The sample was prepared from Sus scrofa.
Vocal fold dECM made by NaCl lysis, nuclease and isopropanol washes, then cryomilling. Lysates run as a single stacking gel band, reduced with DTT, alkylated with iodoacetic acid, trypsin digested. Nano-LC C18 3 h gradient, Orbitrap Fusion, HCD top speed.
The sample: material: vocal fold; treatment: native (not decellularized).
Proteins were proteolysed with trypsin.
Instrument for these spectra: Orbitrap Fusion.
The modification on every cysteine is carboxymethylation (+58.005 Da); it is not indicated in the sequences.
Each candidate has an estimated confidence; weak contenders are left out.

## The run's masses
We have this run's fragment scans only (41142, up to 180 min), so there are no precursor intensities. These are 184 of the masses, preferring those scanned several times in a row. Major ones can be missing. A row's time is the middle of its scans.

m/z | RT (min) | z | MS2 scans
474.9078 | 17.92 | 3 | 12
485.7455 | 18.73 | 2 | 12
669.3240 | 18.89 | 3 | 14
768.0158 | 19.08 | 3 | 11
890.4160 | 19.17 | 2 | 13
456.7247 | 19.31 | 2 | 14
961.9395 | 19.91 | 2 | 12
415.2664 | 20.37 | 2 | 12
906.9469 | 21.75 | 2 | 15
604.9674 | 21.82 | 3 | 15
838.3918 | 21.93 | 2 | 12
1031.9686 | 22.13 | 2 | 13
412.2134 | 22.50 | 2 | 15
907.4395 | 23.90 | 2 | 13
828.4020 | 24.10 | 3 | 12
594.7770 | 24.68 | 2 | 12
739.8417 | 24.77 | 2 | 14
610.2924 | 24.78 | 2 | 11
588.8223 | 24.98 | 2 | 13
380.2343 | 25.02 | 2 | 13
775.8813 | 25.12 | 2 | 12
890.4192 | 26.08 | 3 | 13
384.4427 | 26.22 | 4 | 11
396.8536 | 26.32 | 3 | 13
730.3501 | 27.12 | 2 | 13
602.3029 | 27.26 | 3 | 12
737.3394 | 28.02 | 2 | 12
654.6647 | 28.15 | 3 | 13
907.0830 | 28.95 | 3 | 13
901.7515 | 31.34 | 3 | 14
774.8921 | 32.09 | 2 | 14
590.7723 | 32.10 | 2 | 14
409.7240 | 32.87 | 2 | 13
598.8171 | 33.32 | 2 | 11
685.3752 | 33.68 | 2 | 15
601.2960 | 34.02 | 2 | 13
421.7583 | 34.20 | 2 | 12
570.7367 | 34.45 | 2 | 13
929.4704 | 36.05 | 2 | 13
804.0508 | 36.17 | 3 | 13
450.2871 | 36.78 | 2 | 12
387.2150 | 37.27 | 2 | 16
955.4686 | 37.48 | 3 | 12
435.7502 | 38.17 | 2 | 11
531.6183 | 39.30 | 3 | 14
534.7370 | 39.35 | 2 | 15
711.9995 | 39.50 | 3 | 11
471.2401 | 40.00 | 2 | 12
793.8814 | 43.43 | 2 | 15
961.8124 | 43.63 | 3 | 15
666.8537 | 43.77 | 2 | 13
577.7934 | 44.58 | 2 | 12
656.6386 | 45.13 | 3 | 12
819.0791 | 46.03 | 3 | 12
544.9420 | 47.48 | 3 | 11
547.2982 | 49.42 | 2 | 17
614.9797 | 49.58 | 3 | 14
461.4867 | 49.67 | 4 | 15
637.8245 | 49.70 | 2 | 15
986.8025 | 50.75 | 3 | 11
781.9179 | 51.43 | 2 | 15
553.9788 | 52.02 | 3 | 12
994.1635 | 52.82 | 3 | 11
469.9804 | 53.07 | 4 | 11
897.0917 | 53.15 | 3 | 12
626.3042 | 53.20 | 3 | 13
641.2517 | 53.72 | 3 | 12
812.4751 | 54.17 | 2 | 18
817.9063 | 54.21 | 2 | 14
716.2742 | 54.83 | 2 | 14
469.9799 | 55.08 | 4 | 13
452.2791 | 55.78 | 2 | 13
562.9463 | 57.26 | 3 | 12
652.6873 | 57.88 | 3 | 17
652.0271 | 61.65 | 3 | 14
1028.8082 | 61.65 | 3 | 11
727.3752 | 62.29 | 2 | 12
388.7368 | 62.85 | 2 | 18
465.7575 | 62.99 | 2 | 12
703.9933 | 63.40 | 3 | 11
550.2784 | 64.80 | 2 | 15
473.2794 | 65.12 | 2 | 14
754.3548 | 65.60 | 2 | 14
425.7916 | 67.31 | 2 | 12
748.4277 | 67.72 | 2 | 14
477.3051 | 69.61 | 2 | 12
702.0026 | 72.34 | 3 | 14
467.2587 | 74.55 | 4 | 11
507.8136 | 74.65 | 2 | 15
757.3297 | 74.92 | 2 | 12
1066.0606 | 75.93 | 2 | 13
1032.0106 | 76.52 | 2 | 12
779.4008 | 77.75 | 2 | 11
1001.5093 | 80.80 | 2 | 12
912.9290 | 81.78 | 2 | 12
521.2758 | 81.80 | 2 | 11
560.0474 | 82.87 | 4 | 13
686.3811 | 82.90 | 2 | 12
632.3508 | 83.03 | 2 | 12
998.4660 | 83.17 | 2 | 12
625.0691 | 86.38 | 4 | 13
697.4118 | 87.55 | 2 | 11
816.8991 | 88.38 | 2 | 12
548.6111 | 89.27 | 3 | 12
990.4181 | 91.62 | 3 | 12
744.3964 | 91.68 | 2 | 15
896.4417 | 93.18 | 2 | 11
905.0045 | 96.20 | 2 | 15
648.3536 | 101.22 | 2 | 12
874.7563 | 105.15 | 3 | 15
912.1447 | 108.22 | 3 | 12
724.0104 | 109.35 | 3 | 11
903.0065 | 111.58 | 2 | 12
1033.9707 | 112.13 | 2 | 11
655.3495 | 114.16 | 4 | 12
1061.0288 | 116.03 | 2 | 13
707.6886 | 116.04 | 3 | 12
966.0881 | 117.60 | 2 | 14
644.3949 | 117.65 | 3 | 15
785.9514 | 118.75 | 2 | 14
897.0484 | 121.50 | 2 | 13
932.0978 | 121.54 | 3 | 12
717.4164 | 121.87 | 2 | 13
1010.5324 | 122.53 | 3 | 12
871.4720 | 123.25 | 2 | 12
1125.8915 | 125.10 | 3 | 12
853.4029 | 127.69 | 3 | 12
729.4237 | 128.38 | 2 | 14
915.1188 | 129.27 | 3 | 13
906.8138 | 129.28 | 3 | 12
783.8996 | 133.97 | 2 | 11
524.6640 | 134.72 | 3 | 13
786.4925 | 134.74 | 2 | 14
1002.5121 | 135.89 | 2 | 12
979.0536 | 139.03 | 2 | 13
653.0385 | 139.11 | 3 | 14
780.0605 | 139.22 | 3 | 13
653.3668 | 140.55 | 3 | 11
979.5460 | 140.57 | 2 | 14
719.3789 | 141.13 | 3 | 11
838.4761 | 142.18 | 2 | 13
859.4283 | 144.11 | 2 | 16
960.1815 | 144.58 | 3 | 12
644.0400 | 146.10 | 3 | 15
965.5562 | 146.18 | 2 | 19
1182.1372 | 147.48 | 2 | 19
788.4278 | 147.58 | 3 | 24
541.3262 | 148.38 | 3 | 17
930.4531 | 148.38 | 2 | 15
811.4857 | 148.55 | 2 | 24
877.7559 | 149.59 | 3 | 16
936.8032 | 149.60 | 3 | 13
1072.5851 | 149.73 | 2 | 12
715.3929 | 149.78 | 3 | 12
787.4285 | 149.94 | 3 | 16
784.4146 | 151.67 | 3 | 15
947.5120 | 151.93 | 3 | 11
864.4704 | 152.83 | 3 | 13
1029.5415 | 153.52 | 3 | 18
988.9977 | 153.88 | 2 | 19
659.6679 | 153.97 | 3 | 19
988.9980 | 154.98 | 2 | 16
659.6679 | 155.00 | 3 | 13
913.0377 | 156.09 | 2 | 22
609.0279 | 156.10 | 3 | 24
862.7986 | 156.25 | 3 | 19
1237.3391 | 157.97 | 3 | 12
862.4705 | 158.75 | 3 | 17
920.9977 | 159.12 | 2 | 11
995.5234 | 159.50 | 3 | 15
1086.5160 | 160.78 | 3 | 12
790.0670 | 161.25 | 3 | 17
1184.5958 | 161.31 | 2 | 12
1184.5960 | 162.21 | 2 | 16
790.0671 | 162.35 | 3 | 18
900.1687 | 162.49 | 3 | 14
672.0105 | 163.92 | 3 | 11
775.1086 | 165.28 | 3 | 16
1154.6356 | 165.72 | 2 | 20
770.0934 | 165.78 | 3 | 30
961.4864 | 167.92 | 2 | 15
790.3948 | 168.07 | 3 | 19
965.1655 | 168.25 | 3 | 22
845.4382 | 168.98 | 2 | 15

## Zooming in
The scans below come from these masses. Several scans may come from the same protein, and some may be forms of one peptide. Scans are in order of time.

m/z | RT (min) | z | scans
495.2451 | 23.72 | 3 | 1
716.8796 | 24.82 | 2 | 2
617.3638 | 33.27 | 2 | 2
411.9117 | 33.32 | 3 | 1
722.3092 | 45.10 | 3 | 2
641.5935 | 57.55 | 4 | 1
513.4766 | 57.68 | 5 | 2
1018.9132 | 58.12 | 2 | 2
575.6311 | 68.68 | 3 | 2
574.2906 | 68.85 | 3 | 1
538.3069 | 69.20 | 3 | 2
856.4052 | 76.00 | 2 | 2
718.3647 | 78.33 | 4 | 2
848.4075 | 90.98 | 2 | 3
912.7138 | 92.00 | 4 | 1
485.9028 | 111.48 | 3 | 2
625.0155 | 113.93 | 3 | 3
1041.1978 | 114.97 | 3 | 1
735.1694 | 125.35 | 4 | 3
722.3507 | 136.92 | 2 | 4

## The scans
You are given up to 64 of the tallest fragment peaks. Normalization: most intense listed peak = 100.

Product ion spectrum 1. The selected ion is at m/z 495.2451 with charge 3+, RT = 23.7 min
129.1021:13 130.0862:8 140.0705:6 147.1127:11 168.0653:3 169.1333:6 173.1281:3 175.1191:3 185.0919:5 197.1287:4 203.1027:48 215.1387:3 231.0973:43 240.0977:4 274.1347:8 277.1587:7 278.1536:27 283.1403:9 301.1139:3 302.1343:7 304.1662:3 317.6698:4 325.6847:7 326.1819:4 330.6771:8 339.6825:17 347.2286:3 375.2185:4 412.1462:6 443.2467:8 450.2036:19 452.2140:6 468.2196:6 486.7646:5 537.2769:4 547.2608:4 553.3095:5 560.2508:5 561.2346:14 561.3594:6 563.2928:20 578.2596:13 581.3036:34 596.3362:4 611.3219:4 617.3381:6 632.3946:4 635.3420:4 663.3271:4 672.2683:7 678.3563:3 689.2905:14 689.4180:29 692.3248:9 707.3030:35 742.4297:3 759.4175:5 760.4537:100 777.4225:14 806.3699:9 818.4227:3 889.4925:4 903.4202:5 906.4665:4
Match: AGTHTLPVEQGDMK - 99%
Source protein: Alpha-2-macroglobulin (A2M, A0A8D1N1B1)
Annotated peaks:
y1-H2O 129.1021
y1-NH3 130.0862
y1 147.1127
internal-PV-CO 169.1333
internal-PV 197.1287
internal-TL 215.1387
y2 278.1536
internal-QGD 301.1139
b7-H2O²⁺ 330.6771
b7²⁺ 339.6825
y4 450.2036
y8²⁺ 452.2140
b5 468.2196
b11-H2O²⁺ 537.2769
a6 553.3095
y5-H2O 560.2508
y5-NH3 561.2346
b6-H2O 563.2928
y5 578.2596
b6 581.3036
b7 678.3563
y6-H2O 689.2905
y6 707.3030
b8-H2O 759.4175
b8 777.4225
y7 806.3699
y8 903.4202
b9 906.4665
Likely also present: TEAGATLTVK (2+), giving b2 231.0973, b3 302.1343, y3 347.2286, y5 561.3594, y6 632.3946, y7 689.4180, y8 760.4537, y9 889.4925

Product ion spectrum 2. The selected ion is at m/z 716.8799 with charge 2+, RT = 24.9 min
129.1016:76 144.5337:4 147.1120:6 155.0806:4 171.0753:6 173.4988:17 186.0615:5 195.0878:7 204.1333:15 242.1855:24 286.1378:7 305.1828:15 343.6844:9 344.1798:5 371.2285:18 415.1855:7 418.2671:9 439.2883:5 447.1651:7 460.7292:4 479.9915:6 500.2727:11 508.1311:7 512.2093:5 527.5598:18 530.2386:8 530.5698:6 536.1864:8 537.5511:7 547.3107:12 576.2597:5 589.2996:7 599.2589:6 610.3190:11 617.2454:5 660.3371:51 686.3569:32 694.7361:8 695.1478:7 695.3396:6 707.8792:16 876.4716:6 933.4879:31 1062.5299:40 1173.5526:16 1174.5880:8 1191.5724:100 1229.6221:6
Match: IKEEGTEVELTGK - 99%
Source protein: Alpha-2-macroglobulin (A2M, A0A8D1N1B1)
Annotated peaks:
y1-H2O 129.1016
y1 147.1120
y2 204.1333
b2 242.1855
y3 305.1828
internal-ELT 344.1798
b3 371.2285
y4 418.2671
b4 500.2727
y5 547.3107
y12²⁺ 660.3371
parent-H2O²⁺ 707.8792
y8 876.4716
y9 933.4879
y10 1062.5299
y11-H2O 1173.5526
y11 1191.5724
b11 1229.6221

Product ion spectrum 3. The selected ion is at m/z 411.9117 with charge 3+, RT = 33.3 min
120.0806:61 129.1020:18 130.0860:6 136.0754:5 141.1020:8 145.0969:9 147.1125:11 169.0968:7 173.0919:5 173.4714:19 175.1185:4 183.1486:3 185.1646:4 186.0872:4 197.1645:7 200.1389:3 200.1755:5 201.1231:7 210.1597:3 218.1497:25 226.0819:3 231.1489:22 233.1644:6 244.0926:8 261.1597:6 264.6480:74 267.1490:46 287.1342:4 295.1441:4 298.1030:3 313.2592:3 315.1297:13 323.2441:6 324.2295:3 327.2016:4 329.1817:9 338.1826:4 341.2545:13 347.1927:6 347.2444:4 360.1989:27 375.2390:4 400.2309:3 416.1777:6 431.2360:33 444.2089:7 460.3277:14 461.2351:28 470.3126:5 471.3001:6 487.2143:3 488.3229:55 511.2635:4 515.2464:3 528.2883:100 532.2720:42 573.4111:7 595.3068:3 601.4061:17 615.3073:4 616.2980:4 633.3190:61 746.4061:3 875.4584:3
Match: KVIFITANEAK - 99%
Source protein: Alpha-2-macroglobulin (A2M, A0A8D1N1B1)
Annotated peaks:
Imm-F 120.0806
y1-H2O 129.1020
y1-NH3 130.0860
internal-TA-CO 145.0969
y1 147.1125
internal-TA 173.0919
internal-AN 186.0872
y2-H2O 200.1389
a2 200.1755
y2-NH3 201.1231
b2-H2O 210.1597
y2 218.1497
internal-NE-H2O 226.0819
internal-IF-CO 233.1644
internal-NE 244.0926
internal-IF 261.1597
internal-TAN 287.1342
a3 313.2592
internal-ANE 315.1297
b3-H2O 323.2441
b3-NH3 324.2295
y3-H2O 329.1817
b3 341.2545
y3 347.1927
internal-TANE 416.1777
y4-NH3 444.2089
a4 460.3277
y4 461.2351
b4-H2O 470.3126
b4-NH3 471.3001
b4 488.3229
y5-NH3 515.2464
y5 532.2720
a5 573.4111
b5 601.4061
y6-H2O 615.3073
y6-NH3 616.2980
y6 633.3190
y7 746.4061
y8-H2O 875.4584

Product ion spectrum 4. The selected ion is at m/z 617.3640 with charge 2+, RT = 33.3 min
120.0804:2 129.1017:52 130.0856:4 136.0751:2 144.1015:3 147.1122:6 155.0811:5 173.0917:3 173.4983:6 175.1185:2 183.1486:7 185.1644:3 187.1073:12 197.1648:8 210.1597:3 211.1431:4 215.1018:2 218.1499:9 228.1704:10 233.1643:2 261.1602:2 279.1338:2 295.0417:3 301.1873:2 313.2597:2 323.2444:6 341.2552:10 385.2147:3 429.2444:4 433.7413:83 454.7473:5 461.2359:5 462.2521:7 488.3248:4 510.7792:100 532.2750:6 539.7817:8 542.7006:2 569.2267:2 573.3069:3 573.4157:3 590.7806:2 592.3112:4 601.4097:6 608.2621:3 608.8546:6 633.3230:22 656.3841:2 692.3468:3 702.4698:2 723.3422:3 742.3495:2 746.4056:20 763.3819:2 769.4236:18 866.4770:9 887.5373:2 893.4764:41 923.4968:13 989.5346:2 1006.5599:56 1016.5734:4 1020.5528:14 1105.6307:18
Same neutral mass as scan 3, at another charge and at about the same time. Recurring here: that scan's b4, b5, y1, y2, y4, y5, y6 and y7.
Match: KVIFITANEAK - 99%
Source protein: Alpha-2-macroglobulin (A2M, A0A8D1N1B1)
Annotated peaks:
Imm-F 120.0804
y1-H2O 129.1017
y1-NH3 130.0856
y1 147.1122
b2-H2O 210.1597
b2-NH3 211.1431
y2 218.1499
b2 228.1704
a3 313.2597
b3-H2O 323.2444
b3 341.2552
y4 461.2359
b4 488.3248
y5 532.2750
a5 573.4157
b5 601.4097
parent-NH3²⁺ 608.8546
y6 633.3230
y7 746.4056
b8 887.5373
y8 893.4764
y9-NH3 989.5346
y9 1006.5599
b9 1016.5734
y10 1105.6307

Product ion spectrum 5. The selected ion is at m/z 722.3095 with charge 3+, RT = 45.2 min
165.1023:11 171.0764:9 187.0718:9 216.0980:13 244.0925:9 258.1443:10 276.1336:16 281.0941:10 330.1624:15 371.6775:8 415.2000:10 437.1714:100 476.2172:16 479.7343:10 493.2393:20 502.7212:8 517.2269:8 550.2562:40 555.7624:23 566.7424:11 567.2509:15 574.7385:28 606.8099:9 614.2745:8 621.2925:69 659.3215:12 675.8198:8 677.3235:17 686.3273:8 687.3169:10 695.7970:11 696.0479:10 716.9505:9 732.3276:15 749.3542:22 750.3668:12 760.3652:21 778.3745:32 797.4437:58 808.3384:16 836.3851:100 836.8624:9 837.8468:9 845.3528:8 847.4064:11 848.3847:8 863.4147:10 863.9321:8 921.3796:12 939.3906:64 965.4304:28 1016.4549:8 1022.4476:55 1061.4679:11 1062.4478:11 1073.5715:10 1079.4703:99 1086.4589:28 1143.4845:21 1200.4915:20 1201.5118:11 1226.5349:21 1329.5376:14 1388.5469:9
Match: KYSNPSTCFGGESQAICEK - 99%
Source protein: Alpha-2-macroglobulin (A2M, A0A8D1N1B1)
Annotated peaks:
internal-GE 187.0718
internal-SQ 216.0980
internal-GGE 244.0925
y2-H2O 258.1443
b6-H2O²⁺ 330.1624
y3 437.1714
b4-NH3 476.2172
b4 493.2393
y9-H2O²⁺ 502.7212
y4 550.2562
y5 621.2925
b6-H2O 659.3215
b6 677.3235
y6-NH3 732.3276
y6 749.3542
b7-H2O 760.3652
b7 778.3745
b15²⁺ 808.3384
y7 836.3851
b8-H2O 921.3796
b8 939.3906
y8 965.4304
y9 1022.4476
y10-H2O 1061.4679
y10-NH3 1062.4478
y10 1079.4703
b9 1086.4589
b10 1143.4845
b11 1200.4915
y11 1226.5349
b12 1329.5376

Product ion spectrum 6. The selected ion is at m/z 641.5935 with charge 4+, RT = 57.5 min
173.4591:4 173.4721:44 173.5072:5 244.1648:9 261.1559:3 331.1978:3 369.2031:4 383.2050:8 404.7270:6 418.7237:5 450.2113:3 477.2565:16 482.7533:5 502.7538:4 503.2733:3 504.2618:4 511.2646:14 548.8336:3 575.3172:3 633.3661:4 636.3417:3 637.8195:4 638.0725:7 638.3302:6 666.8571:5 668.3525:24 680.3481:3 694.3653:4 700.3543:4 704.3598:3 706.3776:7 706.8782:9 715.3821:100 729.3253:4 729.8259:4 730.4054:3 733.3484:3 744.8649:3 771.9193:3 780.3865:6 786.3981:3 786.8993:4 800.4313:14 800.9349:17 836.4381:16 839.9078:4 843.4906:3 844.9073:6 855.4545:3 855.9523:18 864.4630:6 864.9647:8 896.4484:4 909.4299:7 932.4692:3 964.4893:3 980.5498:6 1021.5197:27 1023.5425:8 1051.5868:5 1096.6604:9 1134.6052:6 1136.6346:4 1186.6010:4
Match: VGLHFNPAQGLPGSHAHLQVTASPK - 99%
Source protein: Alpha-2-macroglobulin (A2M, A0A8D1N1B1)
Annotated peaks:
y2 244.1648
y3 331.1978
b7²⁺ 383.2050
b8²⁺ 418.7237
internal-PGSHA 450.2113
y14³⁺ 477.2565
b9²⁺ 482.7533
b10-NH3²⁺ 502.7538
b10²⁺ 511.2646
y13²⁺ 666.8571
b6 668.3525
y14-H2O²⁺ 706.3776
y14-H2O²⁺ isotope 706.8782
y14²⁺ 715.3821
y7 730.4054
y15²⁺ 771.9193
y16²⁺ 800.4313
y16²⁺ isotope 800.9349
b8 836.4381
y8 843.4906
y17-H2O²⁺ 855.4545
y17-NH3²⁺ 855.9523
y17²⁺ 864.4630
y17²⁺ isotope 864.9647
b9 964.4893
y9 980.5498
b10 1021.5197
y10 1051.5868
b11 1134.6052

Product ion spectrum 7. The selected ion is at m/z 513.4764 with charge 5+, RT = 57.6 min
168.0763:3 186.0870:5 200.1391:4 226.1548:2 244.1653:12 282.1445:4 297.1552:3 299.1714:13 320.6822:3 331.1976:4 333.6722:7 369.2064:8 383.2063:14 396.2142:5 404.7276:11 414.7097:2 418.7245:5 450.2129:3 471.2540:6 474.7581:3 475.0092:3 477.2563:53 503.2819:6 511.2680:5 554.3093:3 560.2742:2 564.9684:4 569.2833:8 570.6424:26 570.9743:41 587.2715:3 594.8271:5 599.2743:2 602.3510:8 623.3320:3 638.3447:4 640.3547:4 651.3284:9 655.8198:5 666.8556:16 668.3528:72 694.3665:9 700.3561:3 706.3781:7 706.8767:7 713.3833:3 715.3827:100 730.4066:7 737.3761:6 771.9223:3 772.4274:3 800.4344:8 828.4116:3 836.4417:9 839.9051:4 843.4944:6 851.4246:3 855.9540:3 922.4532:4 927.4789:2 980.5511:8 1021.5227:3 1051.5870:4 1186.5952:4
The same neutral mass as scan 6, at another charge and at about the same time. Shared peaks include that scan's y8, y9, y10, y13²⁺, y14²⁺, y14³⁺, y15²⁺ and y16²⁺.
Match: VGLHFNPAQGLPGSHAHLQVTASPK - 99%
Source protein: Alpha-2-macroglobulin (A2M, A0A8D1N1B1)
Annotated peaks:
internal-QG 186.0870
y2-H2O 226.1548
y2 244.1653
internal-PAQ 297.1552
internal-QGL 299.1714
y3 331.1976
b7²⁺ 383.2063
b8²⁺ 418.7245
internal-PGSHA 450.2129
y14³⁺ 477.2563
y5 503.2819
b10²⁺ 511.2680
b5 554.3093
internal-PGSHAH 587.2715
y11²⁺ 594.8271
y6 602.3510
y12²⁺ 638.3447
a6 640.3547
b6-NH3 651.3284
y13²⁺ 666.8556
b6 668.3528
y14-H2O²⁺ 706.3781
y14-H2O²⁺ isotope 706.8767
y7-NH3 713.3833
y14²⁺ 715.3827
y7 730.4066
y15²⁺ 771.9223
y15²⁺ isotope 772.4274
y16²⁺ 800.4344
b8 836.4417
y8 843.4944
y17-NH3²⁺ 855.9540
y9 980.5511
b10 1021.5227
y10 1051.5870

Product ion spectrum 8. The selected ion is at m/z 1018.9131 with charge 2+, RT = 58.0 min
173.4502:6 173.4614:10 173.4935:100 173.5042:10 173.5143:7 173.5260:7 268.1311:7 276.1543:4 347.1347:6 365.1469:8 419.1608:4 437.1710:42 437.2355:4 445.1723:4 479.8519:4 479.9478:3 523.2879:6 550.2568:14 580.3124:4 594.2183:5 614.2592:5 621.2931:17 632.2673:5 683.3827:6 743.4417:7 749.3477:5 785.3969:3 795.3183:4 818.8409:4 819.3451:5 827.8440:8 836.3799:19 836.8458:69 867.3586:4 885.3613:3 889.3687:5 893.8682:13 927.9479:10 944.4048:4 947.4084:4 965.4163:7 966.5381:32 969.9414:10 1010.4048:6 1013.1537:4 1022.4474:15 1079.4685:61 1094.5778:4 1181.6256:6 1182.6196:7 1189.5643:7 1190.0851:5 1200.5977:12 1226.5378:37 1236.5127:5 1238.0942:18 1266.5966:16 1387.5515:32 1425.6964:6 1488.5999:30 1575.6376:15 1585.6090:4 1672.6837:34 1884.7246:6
Compared with scan 5, this peptide measures about 128.10 Da lighter. The peaks in common include that scan's y3, y4, y5, y6, y7, y9, y10 and y11. Moved by the same mass: scan 5's b4 to 365.1469 (b3 here).
Match: YSNPSTCFGGESQAICEK - 99%
Source protein: Alpha-2-macroglobulin (A2M, A0A8D1N1B1)
Annotated peaks:
y2 276.1543
b3-H2O 347.1347
b3 365.1469
y3-H2O 419.1608
y3 437.1710
b4-NH3 445.1723
y4 550.2568
y5 621.2931
b6-H2O 632.2673
y6 749.3477
y15-H2O²⁺ 827.8440
y7 836.3799
y15²⁺ 836.8458
y16-NH3²⁺ 885.3613
y16²⁺ 893.8682
y8-H2O 947.4084
parent-NH3²⁺ 1010.4048
y9 1022.4474
y10 1079.4685
y11 1226.5378
y12 1387.5515
y13 1488.5999
y14 1575.6376
y15 1672.6837

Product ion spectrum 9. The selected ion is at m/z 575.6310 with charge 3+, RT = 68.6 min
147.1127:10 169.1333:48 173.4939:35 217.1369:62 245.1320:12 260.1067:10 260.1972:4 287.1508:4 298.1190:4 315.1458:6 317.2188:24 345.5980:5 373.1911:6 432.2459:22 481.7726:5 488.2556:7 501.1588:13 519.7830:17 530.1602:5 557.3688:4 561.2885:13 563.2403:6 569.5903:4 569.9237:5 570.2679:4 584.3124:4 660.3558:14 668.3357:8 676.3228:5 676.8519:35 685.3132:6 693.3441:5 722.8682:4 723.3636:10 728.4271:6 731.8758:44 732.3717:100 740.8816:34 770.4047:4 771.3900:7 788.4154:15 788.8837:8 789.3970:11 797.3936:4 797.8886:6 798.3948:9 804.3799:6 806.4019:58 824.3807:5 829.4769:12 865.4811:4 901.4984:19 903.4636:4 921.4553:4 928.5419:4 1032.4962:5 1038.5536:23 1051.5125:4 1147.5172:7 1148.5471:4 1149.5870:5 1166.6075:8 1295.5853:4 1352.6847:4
Match: IMQWQHLQVEN[Deamidated]GLK - 99%
Source protein: Alpha-2-macroglobulin (A2M, A0A8D1N1B1)
Annotated peaks:
y1 147.1127
a2 217.1369
b2 245.1320
internal-MQ 260.1067
y2 260.1972
internal-QW-CO 287.1508
internal-QW 315.1458
y3 317.2188
b3 373.1911
y4 432.2459
y9²⁺ 519.7830
y5 561.2885
y6 660.3558
y11-NH3²⁺ 668.3357
y11²⁺ 676.8519
y12-H2O²⁺ 731.8758
y12-NH3²⁺ 732.3717
y12²⁺ 740.8816
y7-H2O 770.4047
y7-NH3 771.3900
y7 788.4154
y13-H2O²⁺ 797.3936
y13-NH3²⁺ 797.8886
y13-NH3²⁺ isotope 798.3948
y13²⁺ 806.4019
b6 824.3807
y8 901.4984
y9 1038.5536
y10-NH3 1149.5870
y10 1166.6075
y11 1352.6847

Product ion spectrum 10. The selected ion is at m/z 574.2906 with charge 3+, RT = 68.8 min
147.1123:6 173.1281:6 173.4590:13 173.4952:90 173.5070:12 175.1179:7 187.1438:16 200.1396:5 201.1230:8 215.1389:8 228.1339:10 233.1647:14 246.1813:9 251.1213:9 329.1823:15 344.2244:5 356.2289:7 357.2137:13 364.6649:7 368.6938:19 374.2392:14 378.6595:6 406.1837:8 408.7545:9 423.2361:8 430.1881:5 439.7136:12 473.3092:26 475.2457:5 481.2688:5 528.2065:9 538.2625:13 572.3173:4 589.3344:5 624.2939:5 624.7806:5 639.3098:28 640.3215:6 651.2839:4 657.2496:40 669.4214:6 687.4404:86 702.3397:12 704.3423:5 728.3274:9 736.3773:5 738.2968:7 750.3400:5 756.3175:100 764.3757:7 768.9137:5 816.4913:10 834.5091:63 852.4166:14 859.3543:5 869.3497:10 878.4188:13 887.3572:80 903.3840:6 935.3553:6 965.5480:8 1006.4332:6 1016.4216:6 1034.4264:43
Match: SSSHEEVMFLTVQVK - 99%
Source protein: Alpha-2-macroglobulin (A2M, A0A8D1N1B1)
Annotated peaks:
y1 147.1123
internal-TV-CO 173.1281
internal-LT-CO 187.1438
internal-VQ-CO 200.1396
internal-TV 201.1230
internal-LT 215.1389
internal-VQ 228.1339
y2 246.1813
internal-TVQ 329.1823
y6²⁺ 344.2244
y3-H2O 356.2289
y3-NH3 357.2137
y3 374.2392
b7²⁺ 378.6595
y7-H2O²⁺ 408.7545
y4 473.3092
b5 528.2065
b11²⁺ 624.7806
b6 657.2496
y6 687.4404
b7 756.3175
y7-H2O 816.4913
y7 834.5091
b8-H2O 869.3497
b8 887.3572
y8 965.5480
a9 1006.4332
b9-H2O 1016.4216
b9 1034.4264

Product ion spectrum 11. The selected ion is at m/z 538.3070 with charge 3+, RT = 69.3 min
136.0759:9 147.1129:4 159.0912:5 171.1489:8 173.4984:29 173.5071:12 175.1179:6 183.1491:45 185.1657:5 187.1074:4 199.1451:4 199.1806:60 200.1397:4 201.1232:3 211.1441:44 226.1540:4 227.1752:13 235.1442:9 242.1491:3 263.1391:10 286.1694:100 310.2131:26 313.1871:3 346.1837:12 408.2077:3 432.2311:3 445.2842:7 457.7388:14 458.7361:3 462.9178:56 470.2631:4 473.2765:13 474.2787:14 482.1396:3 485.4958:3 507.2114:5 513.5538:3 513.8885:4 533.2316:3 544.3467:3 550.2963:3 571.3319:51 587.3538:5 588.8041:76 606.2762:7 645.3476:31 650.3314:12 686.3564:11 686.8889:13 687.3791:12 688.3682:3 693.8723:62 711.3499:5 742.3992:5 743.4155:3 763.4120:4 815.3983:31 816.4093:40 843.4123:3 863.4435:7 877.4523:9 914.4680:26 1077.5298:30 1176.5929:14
Match: LIPLVYVEDPKGNR - 99%
Source protein: Alpha-2-macroglobulin (A2M, A0A8D1N1B1)
Annotated peaks:
Imm-Y 136.0759
y1 175.1179
internal-IP-CO 183.1491
a2 199.1806
internal-IP 211.1441
internal-PK 226.1540
b2 227.1752
internal-VY-CO 235.1442
internal-VY 263.1391
y5²⁺ 286.1694
internal-PLV 310.2131
y3 346.1837
y7²⁺ 408.2077
y8²⁺ 457.7388
y12³⁺ 462.9178
internal-PLVY 473.2765
y4 474.2787
internal-YVED 507.2114
y5 571.3319
y10²⁺ 588.8041
y11²⁺ 645.3476
y6 686.3564
y12²⁺ 693.8723
y7 815.3983
y8 914.4680
y9 1077.5298
y10 1176.5929

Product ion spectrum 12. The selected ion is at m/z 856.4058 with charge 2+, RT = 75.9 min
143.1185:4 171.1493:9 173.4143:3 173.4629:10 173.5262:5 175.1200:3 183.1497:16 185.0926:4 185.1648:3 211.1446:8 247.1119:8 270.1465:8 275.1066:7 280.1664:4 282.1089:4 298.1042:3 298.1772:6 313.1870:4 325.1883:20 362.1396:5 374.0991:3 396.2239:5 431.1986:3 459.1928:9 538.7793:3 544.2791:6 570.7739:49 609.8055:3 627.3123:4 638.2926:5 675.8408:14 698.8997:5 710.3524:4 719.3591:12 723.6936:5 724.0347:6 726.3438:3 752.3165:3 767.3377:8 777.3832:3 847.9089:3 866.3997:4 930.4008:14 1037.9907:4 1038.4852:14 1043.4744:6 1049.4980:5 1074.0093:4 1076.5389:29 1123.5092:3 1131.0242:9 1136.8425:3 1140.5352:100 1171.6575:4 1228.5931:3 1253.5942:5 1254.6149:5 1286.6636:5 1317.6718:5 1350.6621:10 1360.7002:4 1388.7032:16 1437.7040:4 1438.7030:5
Match: ICSPLPLYEM[Oxidation]QTSR - 99%
Source protein: Alpha-2-macroglobulin (A2M, A0A8D1N1B1)
Annotated peaks:
y1 175.1200
internal-PL-CO 183.1497
internal-SP 185.0926
internal-PL 211.1446
a2 247.1119
b2 275.1066
internal-SPL-H2O 280.1664
internal-SPL 298.1772
b3 362.1396
a4 431.1986
b4 459.1928
y9²⁺ 570.7739
y10²⁺ 627.3123
y5 638.2926
y11²⁺ 675.8408
y12-H2O²⁺ 710.3524
y12²⁺ 719.3591
y6 767.3377
y7-CH4SO 866.3997
y7 930.4008
y8 1043.4744
y9-CH4SO 1076.5389
y9-NH3 1123.5092
y9 1140.5352
y11 1350.6621
y12 1437.7040
y12 isotope 1438.7030

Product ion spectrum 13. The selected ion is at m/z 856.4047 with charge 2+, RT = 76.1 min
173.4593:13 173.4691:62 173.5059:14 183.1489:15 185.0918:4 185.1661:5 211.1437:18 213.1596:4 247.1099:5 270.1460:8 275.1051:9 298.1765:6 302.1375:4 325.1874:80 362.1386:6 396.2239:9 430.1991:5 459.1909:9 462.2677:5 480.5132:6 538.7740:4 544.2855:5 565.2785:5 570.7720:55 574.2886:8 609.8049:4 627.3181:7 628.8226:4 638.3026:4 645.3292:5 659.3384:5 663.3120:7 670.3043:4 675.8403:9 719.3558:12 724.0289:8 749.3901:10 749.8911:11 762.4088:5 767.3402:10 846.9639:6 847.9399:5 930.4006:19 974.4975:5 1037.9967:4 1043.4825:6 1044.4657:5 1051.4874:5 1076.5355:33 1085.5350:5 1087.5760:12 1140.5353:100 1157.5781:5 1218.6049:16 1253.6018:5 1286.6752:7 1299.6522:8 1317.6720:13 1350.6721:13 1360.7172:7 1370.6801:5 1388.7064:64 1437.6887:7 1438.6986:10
Same precursor as scan 12 and at about the same time. The peaks in common include scan 12's y7, y8, y9, y9²⁺, y10²⁺, y11, y11²⁺ and y12²⁺.
Match: ICSPLPLYEM[Oxidation]QTSR - 99%
Source protein: Alpha-2-macroglobulin (A2M, A0A8D1N1B1)
Annotated peaks:
a2 247.1099
b2 275.1051
internal-SPL 298.1765
b3 362.1386
b4 459.1909
y9-CH4SO²⁺ 538.7740
y9²⁺ 570.7720
y10²⁺ 627.3181
y11²⁺ 675.8403
y12²⁺ 719.3558
y6 767.3402
y7 930.4006
y8 1043.4825
y9-CH4SO 1076.5355
y9 1140.5353
y11-CH4SO 1286.6752
y11 1350.6721

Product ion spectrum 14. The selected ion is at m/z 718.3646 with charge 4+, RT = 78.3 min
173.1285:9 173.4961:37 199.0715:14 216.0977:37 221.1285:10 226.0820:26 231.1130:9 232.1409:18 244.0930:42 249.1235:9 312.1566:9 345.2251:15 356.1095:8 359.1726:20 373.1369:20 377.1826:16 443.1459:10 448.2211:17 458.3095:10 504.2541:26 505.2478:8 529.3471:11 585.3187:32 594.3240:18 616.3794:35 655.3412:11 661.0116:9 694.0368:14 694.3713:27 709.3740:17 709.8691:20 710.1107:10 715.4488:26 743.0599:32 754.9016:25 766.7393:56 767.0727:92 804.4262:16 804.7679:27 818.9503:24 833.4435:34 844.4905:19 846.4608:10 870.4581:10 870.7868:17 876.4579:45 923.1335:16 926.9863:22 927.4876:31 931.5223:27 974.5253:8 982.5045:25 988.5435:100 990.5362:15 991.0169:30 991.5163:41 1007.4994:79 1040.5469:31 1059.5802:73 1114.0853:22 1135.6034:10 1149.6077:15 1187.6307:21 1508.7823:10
Match: NEESLAFVQTDKPIYKPEQTVMFR - 99%
Source protein: Alpha-2-macroglobulin (A2M, A0A8D1N1B1)
Annotated peaks:
a2 216.0977
b2-H2O 226.0820
b2 244.0930
b3-NH3 356.1095
b3 373.1369
b4-NH3 443.1459
y8²⁺ 504.2541
y16³⁺ 661.0116
y17³⁺ 694.0368
y17³⁺ isotope 694.3713
y18³⁺ 743.0599
y12²⁺ 754.9016
y19³⁺ 766.7393
y19³⁺ isotope 767.0727
y20³⁺ 804.4262
y20³⁺ isotope 804.7679
y13²⁺ 818.9503
y21³⁺ 833.4435
y14²⁺ 876.4579
y15²⁺ 926.9863
y15²⁺ isotope 927.4876
y16-NH3²⁺ 982.5045
y16²⁺ 991.0169
y16²⁺ isotope 991.5163
y8 1007.4994
y17²⁺ 1040.5469
y18²⁺ 1114.0853
y9 1135.6034
y19²⁺ 1149.6077

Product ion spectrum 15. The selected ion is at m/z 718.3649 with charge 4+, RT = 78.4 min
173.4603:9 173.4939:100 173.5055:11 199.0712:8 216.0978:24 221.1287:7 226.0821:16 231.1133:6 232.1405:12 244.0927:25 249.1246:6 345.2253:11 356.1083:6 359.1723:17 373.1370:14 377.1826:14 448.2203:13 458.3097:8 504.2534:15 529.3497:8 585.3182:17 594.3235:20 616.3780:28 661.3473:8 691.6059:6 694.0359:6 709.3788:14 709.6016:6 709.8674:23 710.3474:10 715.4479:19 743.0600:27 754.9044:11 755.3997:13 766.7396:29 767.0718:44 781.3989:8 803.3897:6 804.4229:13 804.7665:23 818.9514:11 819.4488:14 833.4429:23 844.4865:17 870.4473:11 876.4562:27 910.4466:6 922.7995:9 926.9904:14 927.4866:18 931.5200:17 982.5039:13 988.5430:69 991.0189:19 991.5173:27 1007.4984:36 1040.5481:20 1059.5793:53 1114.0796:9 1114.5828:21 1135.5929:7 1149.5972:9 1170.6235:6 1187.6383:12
The same precursor as scan 14 and at about the same time. Recurring here: that scan's y17²⁺, y17³⁺, y18²⁺, y18³⁺, y19²⁺, y19³⁺, y20³⁺ and y21³⁺.
Match: NEESLAFVQTDKPIYKPEQTVMFR - 99%
Source protein: Alpha-2-macroglobulin (A2M, A0A8D1N1B1)
Annotated peaks:
a2 216.0978
b2-H2O 226.0821
b2 244.0927
b3-NH3 356.1083
b3 373.1370
y8²⁺ 504.2534
y17³⁺ 694.0359
y18³⁺ 743.0600
y12²⁺ 754.9044
y12²⁺ isotope 755.3997
y19³⁺ 766.7396
y19³⁺ isotope 767.0718
y6 781.3989
y20³⁺ 804.4229
y13²⁺ 818.9514
y13²⁺ isotope 819.4488
y21³⁺ 833.4429
y14²⁺ 876.4562
y7 910.4466
y15²⁺ 926.9904
y15²⁺ isotope 927.4866
y16-NH3²⁺ 982.5039
y16²⁺ 991.0189
y16²⁺ isotope 991.5173
y8 1007.4984
y17²⁺ 1040.5481
y18²⁺ 1114.0796
y18²⁺ isotope 1114.5828
y9 1135.5929
y19²⁺ 1149.5972

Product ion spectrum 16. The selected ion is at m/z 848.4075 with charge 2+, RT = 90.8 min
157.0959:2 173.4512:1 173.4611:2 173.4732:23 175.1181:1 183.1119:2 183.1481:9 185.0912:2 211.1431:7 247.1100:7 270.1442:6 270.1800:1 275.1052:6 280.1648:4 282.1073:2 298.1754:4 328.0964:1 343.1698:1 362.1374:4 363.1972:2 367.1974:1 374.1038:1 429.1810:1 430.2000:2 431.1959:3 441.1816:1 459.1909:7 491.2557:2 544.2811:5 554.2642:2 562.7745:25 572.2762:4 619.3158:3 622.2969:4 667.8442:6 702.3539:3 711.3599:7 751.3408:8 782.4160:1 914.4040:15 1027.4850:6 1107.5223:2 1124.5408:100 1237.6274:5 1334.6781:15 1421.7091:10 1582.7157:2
Against scan 13, the neutral mass is about 15.99 Da lighter. Recurring here: that scan's b2, b3 and b4. Shifted by that mass, divided by the ion's charge: scan 13's y6 to 751.3408, y7 to 914.4040, y8 to 1027.4850, y9 to 1124.5408, y9²⁺ to 562.7745.
Match: ICSPLPLYEMQTSR - 99%
Source protein: Alpha-2-macroglobulin (A2M, A0A8D1N1B1)
Annotated peaks:
internal-SP-CO 157.0959
y1 175.1181
internal-PL-CO 183.1481
internal-SP 185.0912
internal-PL 211.1431
a2 247.1100
b2 275.1052
internal-SPL-H2O 280.1648
internal-SPL 298.1754
b3 362.1374
y3 363.1972
a4 431.1959
b4-H2O 441.1816
b4 459.1909
y4 491.2557
a5 544.2811
b5-H2O 554.2642
y9²⁺ 562.7745
b5 572.2762
y10²⁺ 619.3158
y5 622.2969
y11²⁺ 667.8442
y12-H2O²⁺ 702.3539
y12²⁺ 711.3599
y6 751.3408
b7 782.4160
y7 914.4040
y8 1027.4850
y9-NH3 1107.5223
y9 1124.5408
y10 1237.6274
y11 1334.6781
y12 1421.7091
y13 1582.7157

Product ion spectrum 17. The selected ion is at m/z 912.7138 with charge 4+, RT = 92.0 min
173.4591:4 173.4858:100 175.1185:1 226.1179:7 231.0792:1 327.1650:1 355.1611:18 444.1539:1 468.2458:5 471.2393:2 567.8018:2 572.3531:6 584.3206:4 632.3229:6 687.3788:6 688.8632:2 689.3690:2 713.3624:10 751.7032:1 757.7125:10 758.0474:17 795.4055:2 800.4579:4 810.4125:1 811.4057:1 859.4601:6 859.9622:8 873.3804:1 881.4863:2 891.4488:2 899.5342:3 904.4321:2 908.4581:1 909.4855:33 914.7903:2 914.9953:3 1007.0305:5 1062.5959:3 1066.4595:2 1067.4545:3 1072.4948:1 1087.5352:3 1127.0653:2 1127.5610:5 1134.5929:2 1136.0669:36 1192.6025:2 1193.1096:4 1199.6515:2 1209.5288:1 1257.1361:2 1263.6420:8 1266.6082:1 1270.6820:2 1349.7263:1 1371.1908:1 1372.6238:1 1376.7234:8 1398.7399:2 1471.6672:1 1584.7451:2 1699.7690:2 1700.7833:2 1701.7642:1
Match: SFVHLEPVPQELPCGQTQTVQAHYVLN[Deamidated]GQVLR via the M+1 peak - 90%
Source protein: Alpha-2-macroglobulin (A2M, A0A8D1N1B1)
Annotated peaks:
y1 175.1185
internal-PQ 226.1179
internal-PQE 355.1611
internal-PCGQ 444.1539
internal-PQEL 468.2458
b4 471.2393
b10²⁺ 567.8018
y5 572.3531
b5 584.3206
b11²⁺ 632.3229
y6 687.3788
b12²⁺ 688.8632
b12²⁺ isotope 689.3690
b6 713.3624
y20³⁺ 757.7125
y20³⁺ isotope 758.0474
y21³⁺ 795.4055
y7 800.4579
b7 810.4125
a8 881.4863
y8 899.5342
b8 909.4855
y18²⁺ 1007.0305
y9 1062.5959
y19²⁺ 1087.5352
y20-H2O²⁺ 1127.0653
y20-NH3²⁺ 1127.5610
b10 1134.5929
y20²⁺ 1136.0669
y21²⁺ 1192.6025
y21²⁺ isotope 1193.1096
y10 1199.6515
y22²⁺ 1257.1361
b11 1263.6420
y11 1270.6820
b12 1376.7234
y12 1398.7399

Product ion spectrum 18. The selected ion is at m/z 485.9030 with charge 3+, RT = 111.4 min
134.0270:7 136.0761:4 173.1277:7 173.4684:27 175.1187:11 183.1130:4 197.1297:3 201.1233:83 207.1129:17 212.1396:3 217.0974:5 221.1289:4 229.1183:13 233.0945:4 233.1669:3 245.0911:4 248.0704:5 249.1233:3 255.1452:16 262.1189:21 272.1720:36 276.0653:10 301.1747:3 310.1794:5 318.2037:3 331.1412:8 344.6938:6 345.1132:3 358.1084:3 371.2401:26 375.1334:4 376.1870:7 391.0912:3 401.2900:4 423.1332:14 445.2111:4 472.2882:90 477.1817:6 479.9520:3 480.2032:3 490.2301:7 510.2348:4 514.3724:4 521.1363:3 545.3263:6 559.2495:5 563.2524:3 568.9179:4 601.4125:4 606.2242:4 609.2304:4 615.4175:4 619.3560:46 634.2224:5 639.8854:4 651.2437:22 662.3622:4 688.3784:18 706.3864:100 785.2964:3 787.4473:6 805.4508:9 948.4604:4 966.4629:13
Match: DLFNCVSFTVPR - 99%
Source protein: Alpha-2-macroglobulin (A2M, A0A8D1N1B1)
Annotated peaks:
y1 175.1187
internal-VP 197.1297
a2 201.1233
internal-FT-CO 221.1289
b2 229.1183
internal-NC-CO 248.0704
internal-FT 249.1233
y2-NH3 255.1452
internal-FN 262.1189
y2 272.1720
internal-NC 276.0653
y5-H2O²⁺ 301.1747
y5²⁺ 310.1794
y6-H2O²⁺ 344.6938
y3 371.2401
internal-NCV 375.1334
b3 376.1870
internal-FNC 423.1332
y4 472.2882
b4 490.2301
y5 619.3560
b5-NH3 634.2224
b5 651.2437
y6-H2O 688.3784
y6 706.3864
y7-H2O 787.4473
y7 805.4508
y8-H2O 948.4604
y8 966.4629

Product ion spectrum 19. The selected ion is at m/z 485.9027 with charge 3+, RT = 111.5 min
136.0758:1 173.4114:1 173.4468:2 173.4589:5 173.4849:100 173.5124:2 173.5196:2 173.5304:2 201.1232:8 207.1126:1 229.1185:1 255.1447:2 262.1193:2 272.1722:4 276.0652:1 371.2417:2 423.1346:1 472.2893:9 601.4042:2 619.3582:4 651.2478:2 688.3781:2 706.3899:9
The same precursor as scan 18 and at about the same time. Recurring here: that scan's b2, b5, y2, y3, y4, y5 and y6.
Match: DLFNCVSFTVPR - 99%
Source protein: Alpha-2-macroglobulin (A2M, A0A8D1N1B1)
Annotated peaks:
a2 201.1232
b2 229.1185
y2-NH3 255.1447
y2 272.1722
y3 371.2417
internal-FNC 423.1346
y4 472.2893
y5 619.3582
b5 651.2478
y6-H2O 688.3781
y6 706.3899

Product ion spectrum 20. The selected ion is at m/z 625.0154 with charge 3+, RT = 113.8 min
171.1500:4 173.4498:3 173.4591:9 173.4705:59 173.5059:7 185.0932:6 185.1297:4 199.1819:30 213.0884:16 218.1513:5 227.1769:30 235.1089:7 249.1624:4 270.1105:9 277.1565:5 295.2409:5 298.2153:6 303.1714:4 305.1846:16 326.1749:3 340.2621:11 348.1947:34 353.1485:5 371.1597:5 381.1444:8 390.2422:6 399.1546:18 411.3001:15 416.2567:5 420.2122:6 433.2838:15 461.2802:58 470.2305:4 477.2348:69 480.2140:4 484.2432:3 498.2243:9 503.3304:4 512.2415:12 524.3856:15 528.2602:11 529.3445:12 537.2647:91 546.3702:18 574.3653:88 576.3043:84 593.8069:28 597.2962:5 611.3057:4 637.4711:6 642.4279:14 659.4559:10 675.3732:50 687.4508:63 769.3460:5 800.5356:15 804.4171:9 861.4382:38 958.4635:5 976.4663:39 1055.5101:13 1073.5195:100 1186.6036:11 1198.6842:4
Match: LLIYAILPDGEVVGDSAK - 99%
Source protein: Alpha-2-macroglobulin (A2M, A0A8D1N1B1)
Annotated peaks:
internal-PD-CO 185.0932
internal-AI 185.1297
a2 199.1819
internal-PD 213.0884
y2 218.1513
b2 227.1769
internal-YA 235.1089
internal-IY-CO 249.1624
internal-PDG 270.1105
internal-IY 277.1565
internal-AIL 298.2153
y3 305.1846
internal-LPD 326.1749
b3 340.2621
internal-IYA 348.1947
internal-LIY 390.2422
internal-PDGE 399.1546
y4 420.2122
internal-LIYA 461.2802
y5 477.2348
internal-PDGEV 498.2243
b4 503.3304
y11-H2O²⁺ 528.2602
y11²⁺ 537.2647
a5 546.3702
b5 574.3653
y6 576.3043
y12²⁺ 593.8069
internal-PDGEVV 597.2962
a6 659.4559
y7 675.3732
b6 687.4508
b7 800.5356
y8 804.4171
y9 861.4382
y10-H2O 958.4635
y10 976.4663
y11-H2O 1055.5101
y11 1073.5195
y12 1186.6036
b11 1198.6842

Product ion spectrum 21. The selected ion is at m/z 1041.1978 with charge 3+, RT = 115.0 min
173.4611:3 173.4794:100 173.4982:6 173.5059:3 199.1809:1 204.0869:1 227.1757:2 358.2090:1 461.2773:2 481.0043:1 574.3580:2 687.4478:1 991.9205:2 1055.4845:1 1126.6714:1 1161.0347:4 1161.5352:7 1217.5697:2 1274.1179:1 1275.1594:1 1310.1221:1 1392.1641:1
Match: LLIYAILPDGEVVGDSAKYEVENCLPNK via the M+1 peak - 60%
Source protein: Alpha-2-macroglobulin (A2M, A0A8D1N1B1), if the peptide is right
Annotated peaks:
a2 199.1809
b2 227.1757
y3 358.2090
b5 574.3580
b6 687.4478
y21²⁺ 1161.0347
y21²⁺ isotope 1161.5352
y22²⁺ 1217.5697
y23²⁺ 1274.1179

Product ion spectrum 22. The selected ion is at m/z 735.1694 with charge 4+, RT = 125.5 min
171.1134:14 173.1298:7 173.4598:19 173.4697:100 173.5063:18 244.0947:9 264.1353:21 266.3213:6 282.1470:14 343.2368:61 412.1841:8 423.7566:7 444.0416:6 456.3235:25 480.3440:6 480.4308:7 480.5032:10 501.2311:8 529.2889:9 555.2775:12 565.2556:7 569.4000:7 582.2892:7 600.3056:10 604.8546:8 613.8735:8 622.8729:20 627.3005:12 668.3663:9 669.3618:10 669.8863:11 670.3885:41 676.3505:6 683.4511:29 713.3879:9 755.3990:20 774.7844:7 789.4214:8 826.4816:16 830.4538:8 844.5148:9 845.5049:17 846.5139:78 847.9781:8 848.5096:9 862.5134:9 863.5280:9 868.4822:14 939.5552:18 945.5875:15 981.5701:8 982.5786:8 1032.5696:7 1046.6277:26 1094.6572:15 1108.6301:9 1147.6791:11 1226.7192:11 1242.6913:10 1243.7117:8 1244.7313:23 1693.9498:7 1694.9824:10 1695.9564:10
Match: AVDQSVLLLKPEAELSPTTVYNLLPVK - 99%
Source protein: Alpha-2-macroglobulin (A2M, A0A8D1N1B1)
Annotated peaks:
b2 171.1134
internal-DQ 244.0947
y3 343.2368
y7²⁺ 423.7566
y4 456.3235
b5 501.2311
y5 569.4000
b6-H2O 582.2892
b6 600.3056
y11-H2O²⁺ 613.8735
y11²⁺ 622.8729
internal-PEAELS 627.3005
y6 683.4511
b7 713.3879
b8 826.4816
y7 846.5139
b9 939.5552
y8 945.5875
y9 1046.6277
y10 1147.6791
y11-H2O 1226.7192
y11 1244.7313
b16 1693.9498

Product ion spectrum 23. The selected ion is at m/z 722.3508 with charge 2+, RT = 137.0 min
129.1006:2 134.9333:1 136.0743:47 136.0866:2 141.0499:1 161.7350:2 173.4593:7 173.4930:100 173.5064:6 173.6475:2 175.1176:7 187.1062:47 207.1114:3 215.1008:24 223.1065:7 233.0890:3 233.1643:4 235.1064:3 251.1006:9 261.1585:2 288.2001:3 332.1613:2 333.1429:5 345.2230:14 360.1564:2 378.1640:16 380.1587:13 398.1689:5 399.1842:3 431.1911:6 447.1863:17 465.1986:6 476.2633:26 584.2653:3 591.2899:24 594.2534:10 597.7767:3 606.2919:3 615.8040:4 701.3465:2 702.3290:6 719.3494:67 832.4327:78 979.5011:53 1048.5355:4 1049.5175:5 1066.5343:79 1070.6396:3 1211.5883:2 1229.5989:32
Match: DVYSFLQDMGLR - 99%
Source protein: Alpha-2-macroglobulin (A2M, A0A8D1N1B1)
Annotated peaks:
Imm-Y 136.0743
y1 175.1176
a2 187.1062
internal-SF-CO 207.1114
b2 215.1008
internal-YS-CO 223.1065
internal-YS-H2O 233.0890
internal-FL-CO 233.1643
internal-SF 235.1064
internal-YS 251.1006
internal-FL 261.1585
y2 288.2001
y3 345.2230
b3-H2O 360.1564
b3 378.1640
internal-YSF-H2O 380.1587
internal-YSF 398.1689
b4-H2O 447.1863
b4 465.1986
y4 476.2633
y5 591.2899
b5-H2O 594.2534
y10-H2O²⁺ 606.2919
y6-H2O 701.3465
y6-NH3 702.3290
y6 719.3494
y7 832.4327
y8 979.5011
y9-NH3 1049.5175
y9 1066.5343
y10-H2O 1211.5883
y10 1229.5989

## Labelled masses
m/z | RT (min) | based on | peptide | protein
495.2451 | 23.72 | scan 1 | AGTHTLPVEQGDMK | A2M
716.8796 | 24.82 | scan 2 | IKEEGTEVELTGK | A2M
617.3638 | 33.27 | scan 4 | KVIFITANEAK | A2M
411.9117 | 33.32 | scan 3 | KVIFITANEAK | A2M
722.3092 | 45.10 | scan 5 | KYSNPSTCFGGESQAICEK | A2M
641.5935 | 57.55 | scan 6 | VGLHFNPAQGLPGSHAHLQVTASPK | A2M
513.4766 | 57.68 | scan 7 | VGLHFNPAQGLPGSHAHLQVTASPK | A2M
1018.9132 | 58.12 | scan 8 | YSNPSTCFGGESQAICEK | A2M
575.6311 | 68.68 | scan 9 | IMQWQHLQVEN[Deamidated]GLK | A2M
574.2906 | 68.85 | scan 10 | SSSHEEVMFLTVQVK | A2M
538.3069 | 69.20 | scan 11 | LIPLVYVEDPKGNR | A2M
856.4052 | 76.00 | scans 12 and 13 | ICSPLPLYEM[Oxidation]QTSR | A2M
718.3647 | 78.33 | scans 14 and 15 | NEESLAFVQTDKPIYKPEQTVMFR | A2M
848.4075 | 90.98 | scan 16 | ICSPLPLYEMQTSR | A2M
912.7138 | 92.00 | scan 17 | SFVHLEPVPQELPCGQTQTVQAHYVLN[Deamidated]GQVLR via the M+1 peak | A2M
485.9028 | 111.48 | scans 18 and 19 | DLFNCVSFTVPR | A2M
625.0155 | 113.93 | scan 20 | LLIYAILPDGEVVGDSAK | A2M
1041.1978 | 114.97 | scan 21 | LLIYAILPDGEVVGDSAKYEVENCLPNK via the M+1 peak (uncertain) | A2M, if the peptide is right
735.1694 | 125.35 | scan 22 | AVDQSVLLLKPEAELSPTTVYNLLPVK | A2M
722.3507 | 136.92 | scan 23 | DVYSFLQDMGLR | A2M

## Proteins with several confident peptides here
- Scans 1, 2, 3, 4, 5, 6, 7, 8, 9, 10, 11, 12, 13, 14, 15, 16, 17, 18, 19, 20, 22 and 23: 16 peptides of Alpha-2-macroglobulin (A2M, A0A8D1N1B1). These scans cover residues 82-108, 124-147, 209-236, 319-337, 374-386, 430-440, 505-536, 556-569, 588-605, 616-640, 647-673, 715-726 and 738-751 of its 1526 residues. Scan 21 may belong here too.